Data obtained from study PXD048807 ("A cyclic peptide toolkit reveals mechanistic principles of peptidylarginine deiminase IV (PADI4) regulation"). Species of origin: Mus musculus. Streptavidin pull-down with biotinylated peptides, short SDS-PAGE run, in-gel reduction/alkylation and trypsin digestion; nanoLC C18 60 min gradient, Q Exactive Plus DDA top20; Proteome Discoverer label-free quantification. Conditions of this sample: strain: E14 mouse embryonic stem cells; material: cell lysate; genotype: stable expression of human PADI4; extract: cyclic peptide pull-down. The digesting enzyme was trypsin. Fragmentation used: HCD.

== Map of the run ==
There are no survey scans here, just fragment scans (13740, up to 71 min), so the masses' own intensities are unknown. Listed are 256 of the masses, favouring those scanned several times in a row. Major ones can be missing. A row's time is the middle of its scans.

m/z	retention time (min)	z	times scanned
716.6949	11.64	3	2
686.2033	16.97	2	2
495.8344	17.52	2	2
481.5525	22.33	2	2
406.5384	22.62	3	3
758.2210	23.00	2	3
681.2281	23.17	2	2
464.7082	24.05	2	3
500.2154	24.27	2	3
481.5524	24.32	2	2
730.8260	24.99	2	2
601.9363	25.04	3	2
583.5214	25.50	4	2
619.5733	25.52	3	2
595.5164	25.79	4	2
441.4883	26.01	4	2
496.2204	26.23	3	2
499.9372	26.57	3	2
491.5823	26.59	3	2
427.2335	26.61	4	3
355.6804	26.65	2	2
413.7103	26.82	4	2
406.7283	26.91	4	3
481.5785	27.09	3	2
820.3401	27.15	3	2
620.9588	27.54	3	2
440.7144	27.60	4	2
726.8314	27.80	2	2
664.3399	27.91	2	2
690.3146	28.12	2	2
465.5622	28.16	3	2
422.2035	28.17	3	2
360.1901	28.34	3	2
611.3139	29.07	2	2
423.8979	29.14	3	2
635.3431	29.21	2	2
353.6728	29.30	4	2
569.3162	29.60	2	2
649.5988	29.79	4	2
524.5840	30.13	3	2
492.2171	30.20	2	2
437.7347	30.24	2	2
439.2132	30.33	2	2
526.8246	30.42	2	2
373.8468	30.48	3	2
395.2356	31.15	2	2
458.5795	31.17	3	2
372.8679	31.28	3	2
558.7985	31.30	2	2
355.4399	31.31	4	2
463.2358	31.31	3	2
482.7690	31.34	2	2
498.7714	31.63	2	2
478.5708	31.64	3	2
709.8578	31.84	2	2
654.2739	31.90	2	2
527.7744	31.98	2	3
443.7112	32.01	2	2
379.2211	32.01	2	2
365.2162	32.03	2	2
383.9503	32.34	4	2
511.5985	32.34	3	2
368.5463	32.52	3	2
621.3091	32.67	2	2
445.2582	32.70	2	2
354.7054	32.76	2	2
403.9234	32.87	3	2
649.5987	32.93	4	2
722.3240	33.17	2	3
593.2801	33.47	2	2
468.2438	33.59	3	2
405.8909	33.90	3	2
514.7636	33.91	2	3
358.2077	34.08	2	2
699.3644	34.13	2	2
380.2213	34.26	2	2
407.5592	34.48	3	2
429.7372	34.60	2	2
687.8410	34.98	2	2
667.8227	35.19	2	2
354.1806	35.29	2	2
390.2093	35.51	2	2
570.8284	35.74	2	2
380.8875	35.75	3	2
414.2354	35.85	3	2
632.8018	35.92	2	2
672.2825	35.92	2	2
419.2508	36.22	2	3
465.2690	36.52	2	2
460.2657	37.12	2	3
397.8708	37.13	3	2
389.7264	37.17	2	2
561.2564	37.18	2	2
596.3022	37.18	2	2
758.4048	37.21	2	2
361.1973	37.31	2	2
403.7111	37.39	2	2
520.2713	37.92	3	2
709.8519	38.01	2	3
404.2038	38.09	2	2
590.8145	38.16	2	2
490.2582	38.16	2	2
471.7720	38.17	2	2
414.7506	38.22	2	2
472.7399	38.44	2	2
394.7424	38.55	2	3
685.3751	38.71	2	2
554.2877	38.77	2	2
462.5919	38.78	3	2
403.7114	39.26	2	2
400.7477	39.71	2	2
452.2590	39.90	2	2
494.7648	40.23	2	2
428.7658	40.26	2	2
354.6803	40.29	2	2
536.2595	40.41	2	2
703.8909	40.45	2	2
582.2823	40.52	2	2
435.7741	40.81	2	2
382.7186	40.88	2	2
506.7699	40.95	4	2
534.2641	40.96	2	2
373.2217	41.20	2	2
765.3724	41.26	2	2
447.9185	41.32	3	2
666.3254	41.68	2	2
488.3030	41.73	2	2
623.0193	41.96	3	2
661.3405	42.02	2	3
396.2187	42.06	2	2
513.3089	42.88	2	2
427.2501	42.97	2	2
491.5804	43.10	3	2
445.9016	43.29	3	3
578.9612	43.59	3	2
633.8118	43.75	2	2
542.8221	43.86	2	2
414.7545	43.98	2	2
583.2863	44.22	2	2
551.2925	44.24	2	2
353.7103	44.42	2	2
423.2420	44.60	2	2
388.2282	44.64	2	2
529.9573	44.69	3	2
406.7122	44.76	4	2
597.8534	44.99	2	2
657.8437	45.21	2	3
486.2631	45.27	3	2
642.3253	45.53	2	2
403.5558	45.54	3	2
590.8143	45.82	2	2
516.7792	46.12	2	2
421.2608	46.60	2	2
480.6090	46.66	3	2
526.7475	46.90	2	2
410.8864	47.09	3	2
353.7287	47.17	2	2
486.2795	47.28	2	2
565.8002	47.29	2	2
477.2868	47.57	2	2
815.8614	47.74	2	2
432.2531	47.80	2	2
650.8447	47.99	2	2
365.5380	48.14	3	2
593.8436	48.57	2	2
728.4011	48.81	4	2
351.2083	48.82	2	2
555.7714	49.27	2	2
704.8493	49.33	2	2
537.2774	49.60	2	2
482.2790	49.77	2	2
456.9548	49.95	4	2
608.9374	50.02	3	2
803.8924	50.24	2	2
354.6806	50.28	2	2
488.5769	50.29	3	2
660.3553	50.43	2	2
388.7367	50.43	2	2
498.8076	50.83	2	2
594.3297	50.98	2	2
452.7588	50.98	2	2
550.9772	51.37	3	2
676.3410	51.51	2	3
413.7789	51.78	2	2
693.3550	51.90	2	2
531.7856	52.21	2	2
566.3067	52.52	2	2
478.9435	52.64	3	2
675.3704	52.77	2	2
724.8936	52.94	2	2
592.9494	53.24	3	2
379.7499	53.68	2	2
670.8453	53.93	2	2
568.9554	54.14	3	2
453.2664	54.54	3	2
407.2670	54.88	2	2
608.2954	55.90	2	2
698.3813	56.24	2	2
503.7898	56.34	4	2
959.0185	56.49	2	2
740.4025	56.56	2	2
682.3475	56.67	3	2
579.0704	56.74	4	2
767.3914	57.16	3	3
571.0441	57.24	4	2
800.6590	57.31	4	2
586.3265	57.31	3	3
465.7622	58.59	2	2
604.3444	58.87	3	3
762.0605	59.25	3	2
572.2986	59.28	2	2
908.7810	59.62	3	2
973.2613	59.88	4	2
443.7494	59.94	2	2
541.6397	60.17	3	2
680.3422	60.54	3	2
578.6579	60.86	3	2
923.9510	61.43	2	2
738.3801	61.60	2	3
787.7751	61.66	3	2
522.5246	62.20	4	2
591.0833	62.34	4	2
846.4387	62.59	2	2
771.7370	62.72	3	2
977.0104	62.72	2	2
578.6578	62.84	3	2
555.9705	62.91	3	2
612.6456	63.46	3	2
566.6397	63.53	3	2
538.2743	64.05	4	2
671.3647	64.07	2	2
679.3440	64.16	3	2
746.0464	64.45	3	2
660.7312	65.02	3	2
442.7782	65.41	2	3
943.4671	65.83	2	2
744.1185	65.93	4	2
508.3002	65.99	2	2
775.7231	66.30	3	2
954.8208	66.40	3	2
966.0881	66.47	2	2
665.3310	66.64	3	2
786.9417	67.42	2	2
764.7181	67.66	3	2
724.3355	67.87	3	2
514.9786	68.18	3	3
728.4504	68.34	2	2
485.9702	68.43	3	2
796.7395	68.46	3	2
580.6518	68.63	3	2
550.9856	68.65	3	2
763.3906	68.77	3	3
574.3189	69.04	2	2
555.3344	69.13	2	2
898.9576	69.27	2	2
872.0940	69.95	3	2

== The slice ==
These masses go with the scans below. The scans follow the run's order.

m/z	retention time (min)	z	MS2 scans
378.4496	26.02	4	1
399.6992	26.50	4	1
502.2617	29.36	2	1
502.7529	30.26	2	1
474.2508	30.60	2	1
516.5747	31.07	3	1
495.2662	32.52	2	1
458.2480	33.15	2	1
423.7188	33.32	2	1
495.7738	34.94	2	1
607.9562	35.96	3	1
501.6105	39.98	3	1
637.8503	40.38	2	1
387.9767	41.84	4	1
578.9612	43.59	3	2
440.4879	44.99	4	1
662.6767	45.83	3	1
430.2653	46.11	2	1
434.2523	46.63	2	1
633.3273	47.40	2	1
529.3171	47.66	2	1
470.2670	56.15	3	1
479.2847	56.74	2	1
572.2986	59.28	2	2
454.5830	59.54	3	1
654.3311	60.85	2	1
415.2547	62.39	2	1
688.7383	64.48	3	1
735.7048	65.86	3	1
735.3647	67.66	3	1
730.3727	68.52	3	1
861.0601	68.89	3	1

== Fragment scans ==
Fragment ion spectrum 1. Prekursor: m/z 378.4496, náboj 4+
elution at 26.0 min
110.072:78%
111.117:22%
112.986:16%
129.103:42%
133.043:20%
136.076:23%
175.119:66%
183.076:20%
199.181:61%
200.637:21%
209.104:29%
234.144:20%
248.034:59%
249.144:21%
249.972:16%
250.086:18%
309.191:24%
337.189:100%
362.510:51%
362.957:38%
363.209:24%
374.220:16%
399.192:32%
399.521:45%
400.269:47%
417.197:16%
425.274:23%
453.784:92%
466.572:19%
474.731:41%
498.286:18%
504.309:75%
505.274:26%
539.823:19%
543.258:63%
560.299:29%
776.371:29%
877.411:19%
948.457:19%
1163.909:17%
Candidate: LLAQHATSEC[Carbamidomethyl]PKR, confident
Fragment annotation: {"110.072": "imm H", "133.043": "imm C(cam)", "175.119": "y1", "199.181": "a2", "200.637": "y3²⁺", "362.510": "y9³⁺", "400.269": "y3", "466.572": "y12³⁺", "474.731": "y8²⁺", "543.258": "y9²⁺", "560.299": "y4", "776.371": "y6", "877.411": "y7", "948.457": "y8"}

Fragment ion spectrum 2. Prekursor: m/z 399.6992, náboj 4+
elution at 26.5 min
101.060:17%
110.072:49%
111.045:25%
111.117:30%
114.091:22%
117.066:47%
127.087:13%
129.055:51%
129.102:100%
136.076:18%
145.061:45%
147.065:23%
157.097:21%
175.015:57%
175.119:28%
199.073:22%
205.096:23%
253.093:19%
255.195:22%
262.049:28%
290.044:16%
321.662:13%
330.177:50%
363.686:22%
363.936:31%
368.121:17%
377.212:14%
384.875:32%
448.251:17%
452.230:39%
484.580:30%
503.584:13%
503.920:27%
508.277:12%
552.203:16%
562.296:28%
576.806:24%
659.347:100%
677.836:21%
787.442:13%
Candidate: SGPSDHDLKPNATTR, confident
Fragment annotation: {"110.072": "imm H", "117.066": "a2", "145.061": "b2", "175.119": "y1", "253.093": "int DH", "321.662": "y6-NH3²⁺", "330.177": "y6²⁺", "363.686": "y13⁴⁺", "363.936": "y13⁴⁺+i", "368.121": "int DHD", "377.212": "y3", "384.875": "y10³⁺", "448.251": "y4", "452.230": "y12³⁺", "484.580": "y13³⁺", "503.584": "y14³⁺", "508.277": "y9²⁺", "552.203": "int PSDHD", "562.296": "y5", "576.806": "y10²⁺", "659.347": "y6", "677.836": "y12²⁺", "787.442": "y7"}

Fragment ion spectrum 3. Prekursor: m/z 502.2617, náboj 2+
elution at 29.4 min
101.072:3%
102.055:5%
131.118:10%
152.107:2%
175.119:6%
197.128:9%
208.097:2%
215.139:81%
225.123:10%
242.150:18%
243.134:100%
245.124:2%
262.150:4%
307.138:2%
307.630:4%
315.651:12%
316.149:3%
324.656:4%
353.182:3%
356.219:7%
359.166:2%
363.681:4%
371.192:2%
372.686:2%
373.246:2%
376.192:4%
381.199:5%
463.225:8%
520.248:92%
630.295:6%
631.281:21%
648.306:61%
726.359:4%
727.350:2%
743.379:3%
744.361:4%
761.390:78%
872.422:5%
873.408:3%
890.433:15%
Candidate: LELQGSNSR, confident
Fragment annotation: {"101.072": "imm Q", "102.055": "imm E", "175.119": "y1", "215.139": "a2", "225.123": "b2-H2O", "242.150": "int LQ", "243.134": "b2", "245.124": "y2-NH3", "262.150": "y2", "315.651": "y6-H2O²⁺", "324.656": "y6²⁺", "353.182": "int ELQ-H2O", "356.219": "b3", "359.166": "y3-NH3", "371.192": "int ELQ", "372.686": "y7-NH3²⁺", "376.192": "y3", "381.199": "y7²⁺", "463.225": "y4", "520.248": "y5", "630.295": "y6-H2O", "631.281": "y6-NH3", "648.306": "y6", "743.379": "y7-H2O", "744.361": "y7-NH3", "761.390": "y7", "872.422": "y8-H2O", "873.408": "y8-NH3", "890.433": "y8"}

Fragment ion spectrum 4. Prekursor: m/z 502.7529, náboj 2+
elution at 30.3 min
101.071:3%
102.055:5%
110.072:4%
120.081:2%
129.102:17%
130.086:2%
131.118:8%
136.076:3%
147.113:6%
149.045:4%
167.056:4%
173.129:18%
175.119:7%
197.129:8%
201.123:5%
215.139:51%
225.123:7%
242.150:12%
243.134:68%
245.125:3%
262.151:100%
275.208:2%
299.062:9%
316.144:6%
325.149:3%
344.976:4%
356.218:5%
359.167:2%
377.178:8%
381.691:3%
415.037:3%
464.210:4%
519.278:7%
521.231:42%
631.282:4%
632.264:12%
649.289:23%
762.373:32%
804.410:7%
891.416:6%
Compared with scan 3, the neutral mass is about 0.98 Da heavier. Shared peaks include scan 3's b2, b3, y1 and y2. Shifted by that mass, divided by the ion's charge: scan 3's y3 to 377.178, y4 to 464.210, y5 to 521.231, y6 to 649.289, y6²⁺ to 325.149.
Candidate: LELQGSN[Deamidated]SR, confident
Fragment annotation: {"101.071": "imm Q", "102.055": "imm E", "175.119": "y1", "215.139": "a2", "225.123": "b2-H2O", "242.150": "int LQ", "243.134": "b2", "245.125": "y2-NH3", "262.151": "y2", "316.144": "y6-H2O²⁺", "325.149": "y6²⁺", "356.218": "b3", "359.167": "y3-H2O", "377.178": "y3", "381.691": "y7²⁺", "464.210": "y4", "521.231": "y5", "631.282": "y6-H2O", "632.264": "y6-NH3", "649.289": "y6", "762.373": "y7", "891.416": "y8"}

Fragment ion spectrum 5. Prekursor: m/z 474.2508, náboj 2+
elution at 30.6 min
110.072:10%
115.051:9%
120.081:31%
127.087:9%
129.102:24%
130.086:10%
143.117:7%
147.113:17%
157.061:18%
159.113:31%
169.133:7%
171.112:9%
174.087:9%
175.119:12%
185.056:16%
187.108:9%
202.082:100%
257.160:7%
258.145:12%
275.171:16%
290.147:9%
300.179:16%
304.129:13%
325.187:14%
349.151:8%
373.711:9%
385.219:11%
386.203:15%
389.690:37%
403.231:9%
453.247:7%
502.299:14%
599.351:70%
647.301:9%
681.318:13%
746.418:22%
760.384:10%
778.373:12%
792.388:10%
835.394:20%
Candidate: SNFPVQQK, confident
Fragment annotation: {"120.081": "imm F", "129.102": "y1-H2O", "130.086": "y1-NH3", "147.113": "y1", "174.087": "a2", "185.056": "b2-NH3", "202.082": "b2", "257.160": "y2-H2O", "258.145": "y2-NH3", "275.171": "y2", "300.179": "y5²⁺", "325.187": "int PVQ", "349.151": "b3", "373.711": "y6²⁺", "385.219": "y3-H2O", "386.203": "y3-NH3", "403.231": "y3", "453.247": "int PVQQ", "502.299": "y4", "599.351": "y5", "746.418": "y6"}

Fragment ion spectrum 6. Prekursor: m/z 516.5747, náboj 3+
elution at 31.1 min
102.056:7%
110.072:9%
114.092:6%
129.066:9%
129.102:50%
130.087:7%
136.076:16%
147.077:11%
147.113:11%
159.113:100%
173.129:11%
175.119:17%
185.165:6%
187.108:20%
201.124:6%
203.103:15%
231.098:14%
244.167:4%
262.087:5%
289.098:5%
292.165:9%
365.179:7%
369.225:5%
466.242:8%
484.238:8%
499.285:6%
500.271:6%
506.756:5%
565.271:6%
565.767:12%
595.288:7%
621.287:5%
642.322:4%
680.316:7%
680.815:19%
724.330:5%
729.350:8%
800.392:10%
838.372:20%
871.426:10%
Candidate: SSTC[Carbamidomethyl]QLAASASHAEK, probable
Fragment annotation: {"102.056": "imm E", "110.072": "imm H", "129.102": "y1-H2O", "130.087": "y1-NH3", "147.077": "a2", "147.113": "y1", "365.179": "y7²⁺", "466.242": "y4-H2O", "484.238": "y10-NH3²⁺", "642.322": "y6", "729.350": "y7", "800.392": "y8", "871.426": "y9"}

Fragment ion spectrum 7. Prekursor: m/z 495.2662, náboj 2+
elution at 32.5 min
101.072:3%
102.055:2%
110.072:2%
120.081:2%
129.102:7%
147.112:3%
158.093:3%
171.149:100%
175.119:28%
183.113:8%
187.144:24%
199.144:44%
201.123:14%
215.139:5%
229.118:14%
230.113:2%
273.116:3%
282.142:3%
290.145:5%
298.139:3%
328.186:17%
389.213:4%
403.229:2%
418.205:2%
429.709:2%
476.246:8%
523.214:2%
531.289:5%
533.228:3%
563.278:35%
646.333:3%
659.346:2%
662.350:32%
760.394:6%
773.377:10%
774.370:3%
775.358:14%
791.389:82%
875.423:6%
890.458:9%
Candidate: VVEVSSVDR, confident
Fragment annotation: {"102.055": "imm E", "158.093": "y1-NH3", "171.149": "a2", "175.119": "y1", "199.144": "b2", "201.123": "int VE-CO", "229.118": "int VE", "230.113": "y4-NH3²⁺", "273.116": "y2-NH3", "282.142": "y5²⁺", "290.145": "y2", "328.186": "b3", "389.213": "y3", "476.246": "y4", "563.278": "y5", "662.350": "y6", "773.377": "y7-H2O", "774.370": "y7-NH3", "791.389": "y7", "890.458": "y8"}

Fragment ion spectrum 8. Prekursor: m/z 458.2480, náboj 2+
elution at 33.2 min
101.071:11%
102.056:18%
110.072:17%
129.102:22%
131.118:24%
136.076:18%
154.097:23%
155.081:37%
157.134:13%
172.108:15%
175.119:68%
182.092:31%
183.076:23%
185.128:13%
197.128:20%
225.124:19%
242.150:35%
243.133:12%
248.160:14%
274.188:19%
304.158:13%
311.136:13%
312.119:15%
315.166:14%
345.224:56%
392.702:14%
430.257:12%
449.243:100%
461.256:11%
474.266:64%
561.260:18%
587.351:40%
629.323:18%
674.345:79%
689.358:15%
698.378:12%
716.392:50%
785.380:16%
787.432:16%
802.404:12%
Candidate: QAELEAVR, confident
Fragment annotation: {"101.071": "a1", "102.056": "imm E", "172.108": "a2", "175.119": "y1", "182.092": "b2-H2O", "183.076": "b2-NH3", "225.124": "int EL-H2O", "243.133": "int EL", "274.188": "y2", "311.136": "b3-H2O", "312.119": "b3-NH3", "345.224": "y3", "449.243": "precursor-H2O²⁺", "474.266": "y4", "587.351": "y5", "698.378": "y6-H2O", "716.392": "y6", "787.432": "y7"}

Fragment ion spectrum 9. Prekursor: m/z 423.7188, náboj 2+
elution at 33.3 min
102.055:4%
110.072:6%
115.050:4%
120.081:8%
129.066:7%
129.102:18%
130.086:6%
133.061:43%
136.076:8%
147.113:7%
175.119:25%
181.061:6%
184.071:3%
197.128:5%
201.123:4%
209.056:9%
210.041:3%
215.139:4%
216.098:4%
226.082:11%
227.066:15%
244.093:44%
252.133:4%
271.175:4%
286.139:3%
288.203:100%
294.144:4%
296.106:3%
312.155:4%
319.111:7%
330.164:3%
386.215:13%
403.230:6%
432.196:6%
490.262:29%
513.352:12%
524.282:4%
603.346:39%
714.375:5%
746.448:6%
Candidate: DQISDIR, confident
Fragment annotation: {"175.119": "y1", "201.123": "int IS", "216.098": "a2", "226.082": "b2-H2O", "227.066": "b2-NH3", "244.093": "b2", "271.175": "y2-NH3", "288.203": "y2", "403.230": "y3", "490.262": "y4", "603.346": "y5", "714.375": "y6-NH3"}

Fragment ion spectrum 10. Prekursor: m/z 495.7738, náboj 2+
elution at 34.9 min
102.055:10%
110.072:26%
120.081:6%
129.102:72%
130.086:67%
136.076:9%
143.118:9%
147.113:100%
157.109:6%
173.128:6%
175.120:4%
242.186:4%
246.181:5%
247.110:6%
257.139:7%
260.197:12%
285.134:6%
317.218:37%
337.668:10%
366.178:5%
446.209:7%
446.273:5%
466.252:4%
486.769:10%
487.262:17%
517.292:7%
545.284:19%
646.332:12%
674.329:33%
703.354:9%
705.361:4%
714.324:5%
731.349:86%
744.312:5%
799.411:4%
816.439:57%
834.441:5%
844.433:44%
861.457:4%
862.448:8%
Candidate: RGMTVEGLK, confident
Fragment annotation: {"102.055": "imm E", "129.102": "y1-H2O", "130.086": "y1-NH3", "147.113": "y1", "242.186": "y2-H2O", "260.197": "y2", "317.218": "y3", "337.668": "b6²⁺", "366.178": "b7²⁺", "486.769": "precursor-H2O²⁺", "487.262": "precursor-NH3²⁺", "517.292": "a5", "545.284": "b5", "646.332": "a6", "674.329": "b6", "703.354": "a7", "714.324": "b7-NH3", "731.349": "b7", "816.439": "a8", "834.441": "y8", "844.433": "b8"}

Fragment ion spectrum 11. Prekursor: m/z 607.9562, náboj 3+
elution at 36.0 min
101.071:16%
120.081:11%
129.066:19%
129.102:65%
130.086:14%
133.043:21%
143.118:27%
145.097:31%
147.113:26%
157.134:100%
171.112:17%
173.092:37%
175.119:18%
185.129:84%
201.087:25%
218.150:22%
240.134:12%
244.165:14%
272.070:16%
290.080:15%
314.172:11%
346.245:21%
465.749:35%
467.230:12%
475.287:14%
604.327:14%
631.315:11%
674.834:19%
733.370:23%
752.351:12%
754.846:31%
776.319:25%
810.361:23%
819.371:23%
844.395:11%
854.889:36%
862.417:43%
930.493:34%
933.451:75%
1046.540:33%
Candidate: IAEC[Carbamidomethyl]SSQLAEEEEKAK, confident
Fragment annotation: {"101.071": "imm Q", "129.102": "y1-H2O", "130.086": "y1-NH3", "133.043": "imm C(cam)", "147.113": "y1", "157.134": "a2", "173.092": "int AE-CO", "185.129": "b2", "201.087": "int AE", "218.150": "y2", "272.070": "int EC[Carbamidomethyl]-H2O", "290.080": "int EC[Carbamidomethyl]", "314.172": "b3", "346.245": "y3", "467.230": "y8²⁺", "475.287": "y4", "604.327": "y5", "631.315": "y11²⁺", "674.834": "y12²⁺", "733.370": "y6", "754.846": "y13²⁺", "776.319": "b7", "810.361": "y14-H2O²⁺", "819.371": "y14²⁺", "854.889": "y15²⁺", "862.417": "y7", "933.451": "y8", "1046.540": "y9"}

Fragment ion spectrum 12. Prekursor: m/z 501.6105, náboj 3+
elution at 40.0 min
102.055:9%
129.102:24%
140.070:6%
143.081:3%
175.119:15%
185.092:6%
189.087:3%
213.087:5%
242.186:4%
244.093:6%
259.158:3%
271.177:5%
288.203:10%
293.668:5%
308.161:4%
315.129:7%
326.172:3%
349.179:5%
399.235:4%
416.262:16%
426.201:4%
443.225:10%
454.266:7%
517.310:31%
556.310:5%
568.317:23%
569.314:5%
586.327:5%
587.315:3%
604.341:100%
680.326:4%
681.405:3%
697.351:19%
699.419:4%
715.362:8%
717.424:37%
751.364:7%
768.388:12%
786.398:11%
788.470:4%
Candidate: ETLKNEALSTQLR, confident
Fragment annotation: {"102.055": "a1", "175.119": "y1", "189.087": "int ST", "213.087": "b2-H2O", "242.186": "int LK", "244.093": "int NE", "259.158": "y4²⁺", "271.177": "y2-NH3", "288.203": "y2", "315.129": "int NEA", "326.172": "b3-H2O", "349.179": "b6-H2O²⁺", "399.235": "y3-NH3", "416.262": "y3", "443.225": "int KNEA", "454.266": "b4-H2O", "517.310": "y4", "587.315": "y5-NH3", "604.341": "y5", "697.351": "b6-H2O", "699.419": "y6-H2O", "715.362": "b6", "717.424": "y6", "768.388": "b7-H2O", "786.398": "b7"}

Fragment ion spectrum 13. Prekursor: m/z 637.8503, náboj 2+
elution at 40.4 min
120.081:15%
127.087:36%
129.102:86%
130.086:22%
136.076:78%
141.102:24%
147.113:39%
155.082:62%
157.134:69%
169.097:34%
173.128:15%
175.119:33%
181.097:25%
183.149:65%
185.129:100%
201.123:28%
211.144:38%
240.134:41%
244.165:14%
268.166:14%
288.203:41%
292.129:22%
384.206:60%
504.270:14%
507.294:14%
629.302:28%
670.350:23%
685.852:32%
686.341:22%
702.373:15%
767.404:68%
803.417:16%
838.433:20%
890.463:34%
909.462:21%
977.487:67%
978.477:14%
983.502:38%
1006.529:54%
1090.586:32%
Candidate: IALSSTQDALQK, confident
Fragment annotation: {"129.102": "y1-H2O", "130.086": "y1-NH3", "147.113": "y1", "157.134": "a2", "185.129": "b2", "702.373": "y6", "803.417": "y7", "890.463": "y8", "977.487": "y9", "983.502": "b10-NH3", "1090.586": "y10"}
Looks chimeric with: GPLPAAPPTAPER [z=2] - b2 155.082, y1 175.119, b3 268.166, b6 507.294, y6 670.350, y7 767.404, y10 1006.529

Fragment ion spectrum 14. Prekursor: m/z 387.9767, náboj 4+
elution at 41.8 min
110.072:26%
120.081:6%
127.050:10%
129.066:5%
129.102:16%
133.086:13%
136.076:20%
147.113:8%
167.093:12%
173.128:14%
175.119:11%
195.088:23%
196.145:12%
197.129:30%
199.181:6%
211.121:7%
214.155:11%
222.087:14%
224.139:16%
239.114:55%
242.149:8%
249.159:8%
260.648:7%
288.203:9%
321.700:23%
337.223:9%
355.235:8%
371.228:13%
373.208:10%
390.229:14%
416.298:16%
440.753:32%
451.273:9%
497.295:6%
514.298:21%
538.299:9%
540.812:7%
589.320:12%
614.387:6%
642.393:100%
Candidate: QLLNSITHPEIRK, confident
Fragment annotation: {"110.072": "imm H", "129.102": "y1-H2O", "147.113": "y1", "211.121": "int TH-CO", "214.155": "a2", "224.139": "b2-H2O", "239.114": "int TH", "242.149": "b2", "321.700": "y5²⁺", "337.223": "b3-H2O", "355.235": "b3", "390.229": "y6²⁺", "416.298": "y3", "440.753": "y7²⁺", "497.295": "y8²⁺", "538.299": "b5-H2O", "540.812": "y9²⁺", "589.320": "y10-NH3²⁺", "642.393": "y5"}

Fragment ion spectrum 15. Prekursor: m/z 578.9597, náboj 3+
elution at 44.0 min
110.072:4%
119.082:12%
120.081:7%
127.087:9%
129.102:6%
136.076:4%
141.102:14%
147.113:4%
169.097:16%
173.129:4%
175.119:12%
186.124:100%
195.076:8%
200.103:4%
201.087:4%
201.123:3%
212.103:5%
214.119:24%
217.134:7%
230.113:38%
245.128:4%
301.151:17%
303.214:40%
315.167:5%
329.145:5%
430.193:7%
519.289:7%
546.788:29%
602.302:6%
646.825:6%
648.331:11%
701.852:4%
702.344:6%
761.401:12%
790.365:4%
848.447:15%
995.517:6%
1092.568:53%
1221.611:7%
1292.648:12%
Candidate: NVTQAEPFSLETDKR, confident
Fragment annotation: {"120.081": "imm F", "173.129": "int VT-CO", "175.119": "y1", "186.124": "a2", "200.103": "int QA", "201.087": "int AE", "201.123": "int VT", "212.103": "int TQ-H2O", "214.119": "b2", "217.134": "int PF-CO", "230.113": "int TQ", "245.128": "int PF", "301.151": "int TQA", "303.214": "y2", "315.167": "b3", "329.145": "int QAE", "430.193": "int TQAE", "519.289": "y4", "546.788": "y9²⁺", "602.302": "y10-H2O²⁺", "646.825": "y11²⁺", "648.331": "y5", "701.852": "y12-H2O²⁺", "702.344": "y12-NH3²⁺", "848.447": "y7", "995.517": "y8", "1092.568": "y9", "1221.611": "y10", "1292.648": "y11"}

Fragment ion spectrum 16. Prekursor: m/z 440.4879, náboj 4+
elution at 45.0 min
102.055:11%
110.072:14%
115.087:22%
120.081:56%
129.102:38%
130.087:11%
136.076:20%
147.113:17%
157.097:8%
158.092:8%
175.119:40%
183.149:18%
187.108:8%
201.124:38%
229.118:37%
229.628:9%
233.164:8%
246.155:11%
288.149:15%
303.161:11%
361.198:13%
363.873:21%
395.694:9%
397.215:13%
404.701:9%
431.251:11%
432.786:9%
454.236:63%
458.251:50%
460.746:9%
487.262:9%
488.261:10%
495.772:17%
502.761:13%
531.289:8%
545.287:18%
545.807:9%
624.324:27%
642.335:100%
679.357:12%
Candidate: VEELKGHNPLPSPWR, confident
Fragment annotation: {"102.055": "imm E", "110.072": "imm H", "158.092": "y1-NH3", "175.119": "y1", "201.124": "a2", "229.118": "b2", "229.628": "y3²⁺", "303.161": "b8³⁺", "361.198": "y2", "397.215": "b7²⁺", "454.236": "b8²⁺", "458.251": "y3", "502.761": "b9²⁺", "545.287": "y4", "624.324": "y5-H2O", "642.335": "y5"}

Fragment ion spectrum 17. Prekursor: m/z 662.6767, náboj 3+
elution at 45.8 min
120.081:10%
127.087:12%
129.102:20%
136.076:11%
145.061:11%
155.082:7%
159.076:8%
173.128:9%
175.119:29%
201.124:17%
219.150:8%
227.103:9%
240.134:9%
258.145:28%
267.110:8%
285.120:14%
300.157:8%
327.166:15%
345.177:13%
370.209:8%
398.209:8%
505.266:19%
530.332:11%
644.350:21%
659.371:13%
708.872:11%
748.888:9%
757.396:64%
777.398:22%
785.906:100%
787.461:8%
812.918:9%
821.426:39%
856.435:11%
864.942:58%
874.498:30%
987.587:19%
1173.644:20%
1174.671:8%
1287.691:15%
Candidate: SGLSAGPENGELSKEELIR, confident
Fragment annotation: {"127.087": "int GP-CO", "145.061": "b2", "155.082": "int GP", "159.076": "int SA", "173.128": "int LS-CO", "175.119": "y1", "201.124": "int LS", "227.103": "int PE", "240.134": "b3-H2O", "258.145": "b3", "300.157": "int GEL", "327.166": "b4-H2O", "345.177": "b4", "530.332": "y4", "644.350": "y11²⁺", "659.371": "y5", "708.872": "y12²⁺", "748.888": "y13-NH3²⁺", "757.396": "y13²⁺", "777.398": "y14-NH3²⁺", "785.906": "y14²⁺", "787.461": "y6", "812.918": "y15-NH3²⁺", "821.426": "y15²⁺", "856.435": "y16-NH3²⁺", "864.942": "y16²⁺", "874.498": "y7", "987.587": "y8", "1173.644": "y10", "1287.691": "y11"}

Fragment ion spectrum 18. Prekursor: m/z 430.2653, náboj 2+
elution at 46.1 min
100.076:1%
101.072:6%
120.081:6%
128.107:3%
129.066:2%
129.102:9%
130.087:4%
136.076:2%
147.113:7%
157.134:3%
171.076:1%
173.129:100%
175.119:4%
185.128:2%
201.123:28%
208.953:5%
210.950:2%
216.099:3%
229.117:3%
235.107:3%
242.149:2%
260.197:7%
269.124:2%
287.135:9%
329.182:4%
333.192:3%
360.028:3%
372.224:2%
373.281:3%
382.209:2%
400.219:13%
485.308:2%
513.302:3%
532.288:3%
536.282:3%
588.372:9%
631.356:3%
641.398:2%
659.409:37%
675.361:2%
Candidate: SLASQLIK, confident
Fragment annotation: {"101.072": "imm Q", "129.102": "y1-H2O", "130.087": "y1-NH3", "147.113": "y1", "157.134": "int LA-CO", "173.129": "a2", "185.128": "int LA", "201.123": "b2", "216.099": "int SQ", "242.149": "int QL", "260.197": "y2", "269.124": "int ASQ-H2O", "287.135": "int ASQ", "329.182": "int SQL", "373.281": "y3", "400.219": "int LASQ", "588.372": "y5", "641.398": "y6-H2O", "659.409": "y6"}

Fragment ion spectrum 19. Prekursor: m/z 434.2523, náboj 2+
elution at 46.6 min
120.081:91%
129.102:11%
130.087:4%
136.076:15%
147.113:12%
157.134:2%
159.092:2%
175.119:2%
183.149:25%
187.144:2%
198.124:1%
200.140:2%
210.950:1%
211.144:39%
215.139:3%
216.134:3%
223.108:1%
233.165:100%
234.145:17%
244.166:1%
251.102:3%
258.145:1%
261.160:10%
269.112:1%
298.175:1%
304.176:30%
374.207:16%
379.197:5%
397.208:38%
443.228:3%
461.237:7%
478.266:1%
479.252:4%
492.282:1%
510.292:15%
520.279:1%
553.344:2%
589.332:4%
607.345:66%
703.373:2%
Candidate: FIPLYSK, confident
Fragment annotation: {"120.081": "imm F", "129.102": "y1-H2O", "130.087": "y1-NH3", "136.076": "imm Y", "147.113": "y1", "183.149": "int IP-CO", "211.144": "int IP", "216.134": "y2-H2O", "223.108": "int YS-CO", "233.165": "a2", "234.145": "y2", "251.102": "int YS", "261.160": "b2", "304.176": "y5²⁺", "374.207": "int PLY", "379.197": "y3-H2O", "397.208": "y3", "461.237": "int PLYS", "492.282": "y4-H2O", "510.292": "y4", "589.332": "y5-H2O", "607.345": "y5"}

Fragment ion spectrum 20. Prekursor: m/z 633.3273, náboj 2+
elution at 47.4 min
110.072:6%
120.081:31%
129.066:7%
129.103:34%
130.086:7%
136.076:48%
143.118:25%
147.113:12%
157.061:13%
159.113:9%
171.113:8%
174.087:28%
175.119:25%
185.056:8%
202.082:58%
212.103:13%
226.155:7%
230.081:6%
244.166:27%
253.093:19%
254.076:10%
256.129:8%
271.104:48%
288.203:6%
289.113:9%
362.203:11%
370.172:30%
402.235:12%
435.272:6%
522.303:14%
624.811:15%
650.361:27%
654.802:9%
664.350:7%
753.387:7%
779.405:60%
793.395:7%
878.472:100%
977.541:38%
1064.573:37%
Candidate: NSSVVEQSFLR, confident
Fragment annotation: {"120.081": "imm F", "174.087": "a2", "175.119": "y1", "185.056": "b2-NH3", "202.082": "b2", "271.104": "b3-H2O", "288.203": "y2", "289.113": "b3", "370.172": "b4-H2O", "435.272": "y3", "522.303": "y4", "624.811": "precursor-NH3²⁺", "650.361": "y5", "779.405": "y6", "878.472": "y7", "977.541": "y8", "1064.573": "y9"}

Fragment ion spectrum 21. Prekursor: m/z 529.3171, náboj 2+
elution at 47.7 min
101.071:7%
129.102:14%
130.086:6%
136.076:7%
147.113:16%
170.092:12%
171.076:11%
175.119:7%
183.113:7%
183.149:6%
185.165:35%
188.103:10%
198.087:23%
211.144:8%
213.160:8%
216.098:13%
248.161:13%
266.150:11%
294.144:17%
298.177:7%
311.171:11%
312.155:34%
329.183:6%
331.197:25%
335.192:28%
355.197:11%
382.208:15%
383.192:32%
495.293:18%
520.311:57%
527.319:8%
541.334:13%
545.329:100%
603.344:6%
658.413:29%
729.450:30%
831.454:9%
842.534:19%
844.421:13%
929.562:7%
Candidate: QSLALPLSTK, confident
Fragment annotation: {"101.071": "a1", "129.102": "y1-H2O", "130.086": "y1-NH3", "147.113": "y1", "183.149": "int LP-CO", "188.103": "a2", "198.087": "b2-H2O", "211.144": "int LP", "216.098": "b2", "248.161": "y2", "298.177": "int PLS", "311.171": "b3-H2O", "312.155": "b3-NH3", "329.183": "b3", "335.192": "y3", "382.208": "b4-H2O", "383.192": "b4-NH3", "495.293": "b5-H2O", "520.311": "precursor-H2O²⁺", "527.319": "y5-H2O", "545.329": "y5", "658.413": "y6", "729.450": "y7", "842.534": "y8", "929.562": "y9"}

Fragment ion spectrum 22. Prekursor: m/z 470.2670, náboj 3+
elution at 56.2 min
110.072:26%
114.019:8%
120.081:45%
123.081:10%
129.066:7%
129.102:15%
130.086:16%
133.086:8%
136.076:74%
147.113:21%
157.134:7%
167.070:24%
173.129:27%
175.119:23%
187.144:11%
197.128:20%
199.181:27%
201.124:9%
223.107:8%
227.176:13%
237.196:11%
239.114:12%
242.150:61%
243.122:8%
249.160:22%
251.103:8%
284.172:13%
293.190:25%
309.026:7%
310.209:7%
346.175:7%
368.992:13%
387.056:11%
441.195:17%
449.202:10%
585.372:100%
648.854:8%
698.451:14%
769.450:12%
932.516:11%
Candidate: IYSLYSTLLAHK, probable
Fragment annotation: {"110.072": "imm H", "129.102": "y1-H2O", "130.086": "y1-NH3", "136.076": "imm Y", "147.113": "y1", "249.160": "a2", "284.172": "y2", "346.175": "b3-H2O", "769.450": "y7", "932.516": "y8"}

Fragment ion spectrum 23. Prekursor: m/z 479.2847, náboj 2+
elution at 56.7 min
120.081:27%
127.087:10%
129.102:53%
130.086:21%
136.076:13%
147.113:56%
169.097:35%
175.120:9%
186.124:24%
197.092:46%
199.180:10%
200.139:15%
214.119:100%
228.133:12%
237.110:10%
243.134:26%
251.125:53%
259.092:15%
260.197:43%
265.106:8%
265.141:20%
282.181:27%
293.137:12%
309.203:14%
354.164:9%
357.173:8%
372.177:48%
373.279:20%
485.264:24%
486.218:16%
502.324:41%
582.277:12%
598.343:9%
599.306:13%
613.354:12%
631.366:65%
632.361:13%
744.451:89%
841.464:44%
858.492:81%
Candidate: VNIEELLK, confident
Fragment annotation: {"129.102": "y1-H2O", "130.086": "y1-NH3", "147.113": "y1", "186.124": "a2", "197.092": "b2-NH3", "200.139": "int NI-CO", "214.119": "b2", "228.133": "int NI", "243.134": "int IE", "259.092": "int EE", "260.197": "y2", "354.164": "int IEE-H2O", "372.177": "int IEE", "373.279": "y3", "485.264": "int IEEL", "486.218": "int NIEE", "502.324": "y4", "613.354": "y5-H2O", "631.366": "y5", "744.451": "y6", "841.464": "y7-NH3", "858.492": "y7"}

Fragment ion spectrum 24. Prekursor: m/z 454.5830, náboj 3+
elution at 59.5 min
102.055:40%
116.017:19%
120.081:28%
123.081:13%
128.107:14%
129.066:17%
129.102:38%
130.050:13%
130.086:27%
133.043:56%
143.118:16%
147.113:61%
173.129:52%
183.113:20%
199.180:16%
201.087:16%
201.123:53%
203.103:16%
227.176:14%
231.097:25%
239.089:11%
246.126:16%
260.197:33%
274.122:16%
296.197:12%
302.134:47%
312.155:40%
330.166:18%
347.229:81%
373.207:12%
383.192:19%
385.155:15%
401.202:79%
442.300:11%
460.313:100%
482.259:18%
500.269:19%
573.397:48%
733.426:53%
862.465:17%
Candidate: VTEAVEC[Carbamidomethyl]LLSLK, confident
Fragment annotation: {"102.055": "imm E", "129.102": "y1-H2O", "130.086": "y1-NH3", "133.043": "imm C(cam)", "147.113": "y1", "173.129": "a2", "183.113": "b2-H2O", "199.180": "int LL-CO", "201.087": "int EA", "201.123": "b2", "203.103": "int TE-CO", "227.176": "int LL", "231.097": "int TE", "246.126": "int C[Carbamidomethyl]L-CO", "260.197": "y2", "274.122": "int C[Carbamidomethyl]L", "302.134": "int TEA", "312.155": "b3-H2O", "330.166": "b3", "347.229": "y3", "373.207": "a4", "383.192": "b4-H2O", "401.202": "b4", "442.300": "y4-H2O", "460.313": "y4", "482.259": "b5-H2O", "500.269": "b5", "573.397": "y5", "733.426": "y6", "862.465": "y7"}

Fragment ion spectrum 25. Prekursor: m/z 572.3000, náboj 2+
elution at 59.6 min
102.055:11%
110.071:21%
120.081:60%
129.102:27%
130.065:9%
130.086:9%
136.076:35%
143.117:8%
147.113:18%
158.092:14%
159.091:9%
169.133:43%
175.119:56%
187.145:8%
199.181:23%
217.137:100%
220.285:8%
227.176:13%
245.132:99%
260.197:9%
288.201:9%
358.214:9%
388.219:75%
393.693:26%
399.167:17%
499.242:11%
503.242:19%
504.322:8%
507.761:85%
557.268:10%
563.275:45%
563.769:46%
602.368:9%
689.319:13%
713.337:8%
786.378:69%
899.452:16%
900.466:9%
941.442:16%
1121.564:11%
Candidate: IMLPWDPSGK, probable
Fragment annotation: {"129.102": "y1-H2O", "130.086": "y1-NH3", "147.113": "y1", "159.091": "imm W", "217.137": "a2", "245.132": "b2", "358.214": "b3", "388.219": "y4", "393.693": "y7²⁺", "399.167": "int PWD", "503.242": "y5", "689.319": "y6", "786.378": "y7", "899.452": "y8"}

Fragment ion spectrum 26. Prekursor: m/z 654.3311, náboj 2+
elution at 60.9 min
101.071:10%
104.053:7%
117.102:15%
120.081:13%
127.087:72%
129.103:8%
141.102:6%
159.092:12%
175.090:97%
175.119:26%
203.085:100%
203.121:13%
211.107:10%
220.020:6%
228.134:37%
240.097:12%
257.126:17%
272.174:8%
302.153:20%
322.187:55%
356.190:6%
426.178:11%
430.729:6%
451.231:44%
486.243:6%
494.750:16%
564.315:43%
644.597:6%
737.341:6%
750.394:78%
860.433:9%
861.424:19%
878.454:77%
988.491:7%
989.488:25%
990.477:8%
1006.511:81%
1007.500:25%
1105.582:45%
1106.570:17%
Candidate: AMVQQWLEFR, confident
Fragment annotation: {"101.071": "imm Q", "104.053": "imm M", "120.081": "imm F", "159.092": "imm W", "175.090": "a2", "175.119": "y1", "203.085": "b2", "228.134": "int VQ", "257.126": "int QQ", "302.153": "b3", "322.187": "y2", "430.729": "y6-H2O²⁺", "451.231": "y3", "494.750": "y7-H2O²⁺", "564.315": "y4", "750.394": "y5", "861.424": "y6-NH3", "878.454": "y6", "989.488": "y7-NH3", "1006.511": "y7", "1105.582": "y8"}

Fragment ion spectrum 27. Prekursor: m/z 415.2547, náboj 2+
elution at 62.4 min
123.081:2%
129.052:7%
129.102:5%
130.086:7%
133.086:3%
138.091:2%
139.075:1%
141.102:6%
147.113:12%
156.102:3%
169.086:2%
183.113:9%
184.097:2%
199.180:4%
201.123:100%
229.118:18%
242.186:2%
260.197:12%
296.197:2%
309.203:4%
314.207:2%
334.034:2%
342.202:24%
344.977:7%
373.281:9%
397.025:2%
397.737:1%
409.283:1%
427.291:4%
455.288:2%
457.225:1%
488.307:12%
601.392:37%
Candidate: DILDLLK, possible; else DLLDLIK, possible; else DIIDIIK, unlikely
These differ only by I and L, which have the same mass.
Fragment annotation for the leading candidate: {"129.102": "y1-H2O", "130.086": "y1-NH3", "147.113": "y1", "201.123": "a2", "229.118": "b2", "242.186": "y2-H2O", "260.197": "y2", "314.207": "a3", "342.202": "b3", "373.281": "y3", "455.288": "int ILDL", "457.225": "b4", "488.307": "y4", "601.392": "y5"}

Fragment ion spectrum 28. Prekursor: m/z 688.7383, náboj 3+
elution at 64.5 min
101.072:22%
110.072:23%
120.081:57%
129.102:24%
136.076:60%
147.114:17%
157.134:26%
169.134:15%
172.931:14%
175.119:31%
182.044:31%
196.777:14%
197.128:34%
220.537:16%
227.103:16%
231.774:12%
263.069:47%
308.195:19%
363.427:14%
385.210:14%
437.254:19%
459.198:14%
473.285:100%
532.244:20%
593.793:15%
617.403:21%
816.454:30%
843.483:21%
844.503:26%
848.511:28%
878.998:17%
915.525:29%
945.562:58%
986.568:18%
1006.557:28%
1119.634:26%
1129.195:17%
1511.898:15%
Candidate: VPIPPIPEYLPPVNLIHR, probable
Fragment annotation: {"110.072": "imm H", "136.076": "imm Y", "169.134": "a2", "175.119": "y1", "197.128": "b2", "227.103": "int PE", "308.195": "int PIP", "473.285": "y8²⁺", "617.403": "b6", "848.511": "y7", "945.562": "y8", "1006.557": "b9", "1119.634": "b10"}

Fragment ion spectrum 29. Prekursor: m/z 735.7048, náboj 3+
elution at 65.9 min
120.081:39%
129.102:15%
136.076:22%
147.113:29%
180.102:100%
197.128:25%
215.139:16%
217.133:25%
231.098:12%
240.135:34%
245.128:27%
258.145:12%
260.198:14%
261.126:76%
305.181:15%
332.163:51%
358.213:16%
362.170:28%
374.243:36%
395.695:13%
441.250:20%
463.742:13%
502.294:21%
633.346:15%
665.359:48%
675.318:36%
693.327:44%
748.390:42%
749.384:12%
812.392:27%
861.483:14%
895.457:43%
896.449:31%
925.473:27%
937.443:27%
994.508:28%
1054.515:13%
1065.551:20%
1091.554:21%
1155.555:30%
Candidate: LM[Oxidation]APYTPFLTELM[Oxidation]YQNLK, confident
Fragment annotation: {"120.081": "imm F", "129.102": "y1-H2O", "136.076": "imm Y", "147.113": "y1", "197.128": "b2-CH4SO", "215.139": "int LT", "217.133": "int PF-CO", "231.098": "int TE", "245.128": "int PF", "260.198": "y2", "261.126": "b2", "332.163": "b3", "358.213": "int PFL", "362.170": "int PYT", "374.243": "y3", "502.294": "y4", "665.359": "y5", "675.318": "b6-H2O", "693.327": "b6", "748.390": "y12-NH3²⁺", "812.392": "y6", "861.483": "y7-CH4SO", "925.473": "y7", "937.443": "b8", "1054.515": "y8", "1155.555": "y9"}

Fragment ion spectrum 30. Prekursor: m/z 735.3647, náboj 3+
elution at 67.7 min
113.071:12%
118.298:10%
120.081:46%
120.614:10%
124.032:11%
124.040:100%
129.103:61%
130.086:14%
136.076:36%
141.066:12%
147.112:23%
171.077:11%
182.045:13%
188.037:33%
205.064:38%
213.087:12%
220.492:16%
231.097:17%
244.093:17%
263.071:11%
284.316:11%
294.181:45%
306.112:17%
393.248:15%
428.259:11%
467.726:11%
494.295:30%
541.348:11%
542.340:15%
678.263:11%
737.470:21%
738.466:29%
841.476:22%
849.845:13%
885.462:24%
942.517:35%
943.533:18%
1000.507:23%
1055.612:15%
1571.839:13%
Candidate: GM[Oxidation]TENEVEDKLTSFITVFK, confident
Fragment annotation: {"120.081": "imm F", "129.103": "y1-H2O", "130.086": "y1-NH3", "141.066": "b2-CH4SO", "147.112": "y1", "205.064": "b2", "294.181": "y2", "306.112": "b3", "393.248": "y3", "494.295": "y4", "841.476": "y7", "885.462": "y15²⁺", "942.517": "y8", "1000.507": "y17²⁺", "1055.612": "y9"}

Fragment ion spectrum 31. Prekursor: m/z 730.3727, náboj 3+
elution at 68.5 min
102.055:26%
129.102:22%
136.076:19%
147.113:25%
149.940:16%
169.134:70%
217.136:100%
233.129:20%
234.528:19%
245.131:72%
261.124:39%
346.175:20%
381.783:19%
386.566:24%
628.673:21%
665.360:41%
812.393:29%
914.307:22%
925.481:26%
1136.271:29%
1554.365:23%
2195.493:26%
Against scan 29, the neutral mass is about 16.00 Da lighter. Recurring here: scan 29's y1, y5, y6 and y7. Shifted by that mass: that scan's b2 to 245.131.
Candidate: LMAPYTPFLTELM[Oxidation]YQNLK, probable
Fragment annotation: {"102.055": "imm E", "129.102": "y1-H2O", "136.076": "imm Y", "147.113": "y1", "217.136": "a2", "233.129": "int PY-CO", "245.131": "b2", "261.124": "int PY", "346.175": "int TPF", "665.360": "y5", "812.393": "y6", "925.481": "y7"}

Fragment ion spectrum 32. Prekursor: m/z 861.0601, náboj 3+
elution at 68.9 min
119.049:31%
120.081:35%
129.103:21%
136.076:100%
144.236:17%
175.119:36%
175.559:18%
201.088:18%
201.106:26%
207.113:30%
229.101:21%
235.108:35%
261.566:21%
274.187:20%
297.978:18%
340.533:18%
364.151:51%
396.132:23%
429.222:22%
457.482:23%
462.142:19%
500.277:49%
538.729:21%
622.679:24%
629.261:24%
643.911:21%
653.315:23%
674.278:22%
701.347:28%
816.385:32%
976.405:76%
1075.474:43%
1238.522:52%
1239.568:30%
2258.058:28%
Candidate: YAEYFISPMLQYVC[Carbamidomethyl]DNSPEVR, confident
Fragment annotation: {"120.081": "imm F", "136.076": "imm Y", "175.119": "y1", "201.088": "int AE", "201.106": "int PM-CO", "207.113": "a2", "229.101": "int PM", "235.108": "b2", "274.187": "y2", "364.151": "b3", "500.277": "y4", "674.278": "b5", "701.347": "y6", "816.385": "y7", "976.405": "y8", "1075.474": "y9"}

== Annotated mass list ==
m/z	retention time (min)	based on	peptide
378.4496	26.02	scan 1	LLAQHATSEC[Carbamidomethyl]PKR
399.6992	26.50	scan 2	SGPSDHDLKPNATTR
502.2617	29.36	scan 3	LELQGSNSR
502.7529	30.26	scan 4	LELQGSN[Deamidated]SR
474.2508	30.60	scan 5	SNFPVQQK
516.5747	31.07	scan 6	SSTC[Carbamidomethyl]QLAASASHAEK
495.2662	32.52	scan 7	VVEVSSVDR
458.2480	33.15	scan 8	QAELEAVR
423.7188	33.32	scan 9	DQISDIR
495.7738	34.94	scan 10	RGMTVEGLK
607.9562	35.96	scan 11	IAEC[Carbamidomethyl]SSQLAEEEEKAK
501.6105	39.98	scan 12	ETLKNEALSTQLR
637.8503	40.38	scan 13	IALSSTQDALQK
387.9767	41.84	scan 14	QLLNSITHPEIRK
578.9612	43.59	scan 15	NVTQAEPFSLETDKR
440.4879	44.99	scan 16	VEELKGHNPLPSPWR
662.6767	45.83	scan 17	SGLSAGPENGELSKEELIR
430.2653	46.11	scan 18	SLASQLIK
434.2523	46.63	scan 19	FIPLYSK
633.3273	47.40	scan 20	NSSVVEQSFLR
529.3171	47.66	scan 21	QSLALPLSTK
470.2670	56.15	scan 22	IYSLYSTLLAHK
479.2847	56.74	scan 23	VNIEELLK
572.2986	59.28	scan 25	IMLPWDPSGK
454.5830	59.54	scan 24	VTEAVEC[Carbamidomethyl]LLSLK
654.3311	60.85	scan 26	AMVQQWLEFR
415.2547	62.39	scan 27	DILDLLK (I or L uncertain)
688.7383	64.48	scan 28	VPIPPIPEYLPPVNLIHR
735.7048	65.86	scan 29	LM[Oxidation]APYTPFLTELM[Oxidation]YQNLK
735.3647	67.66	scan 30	GM[Oxidation]TENEVEDKLTSFITVFK
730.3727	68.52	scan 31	LMAPYTPFLTELM[Oxidation]YQNLK
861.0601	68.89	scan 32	YAEYFISPMLQYVC[Carbamidomethyl]DNSPEVR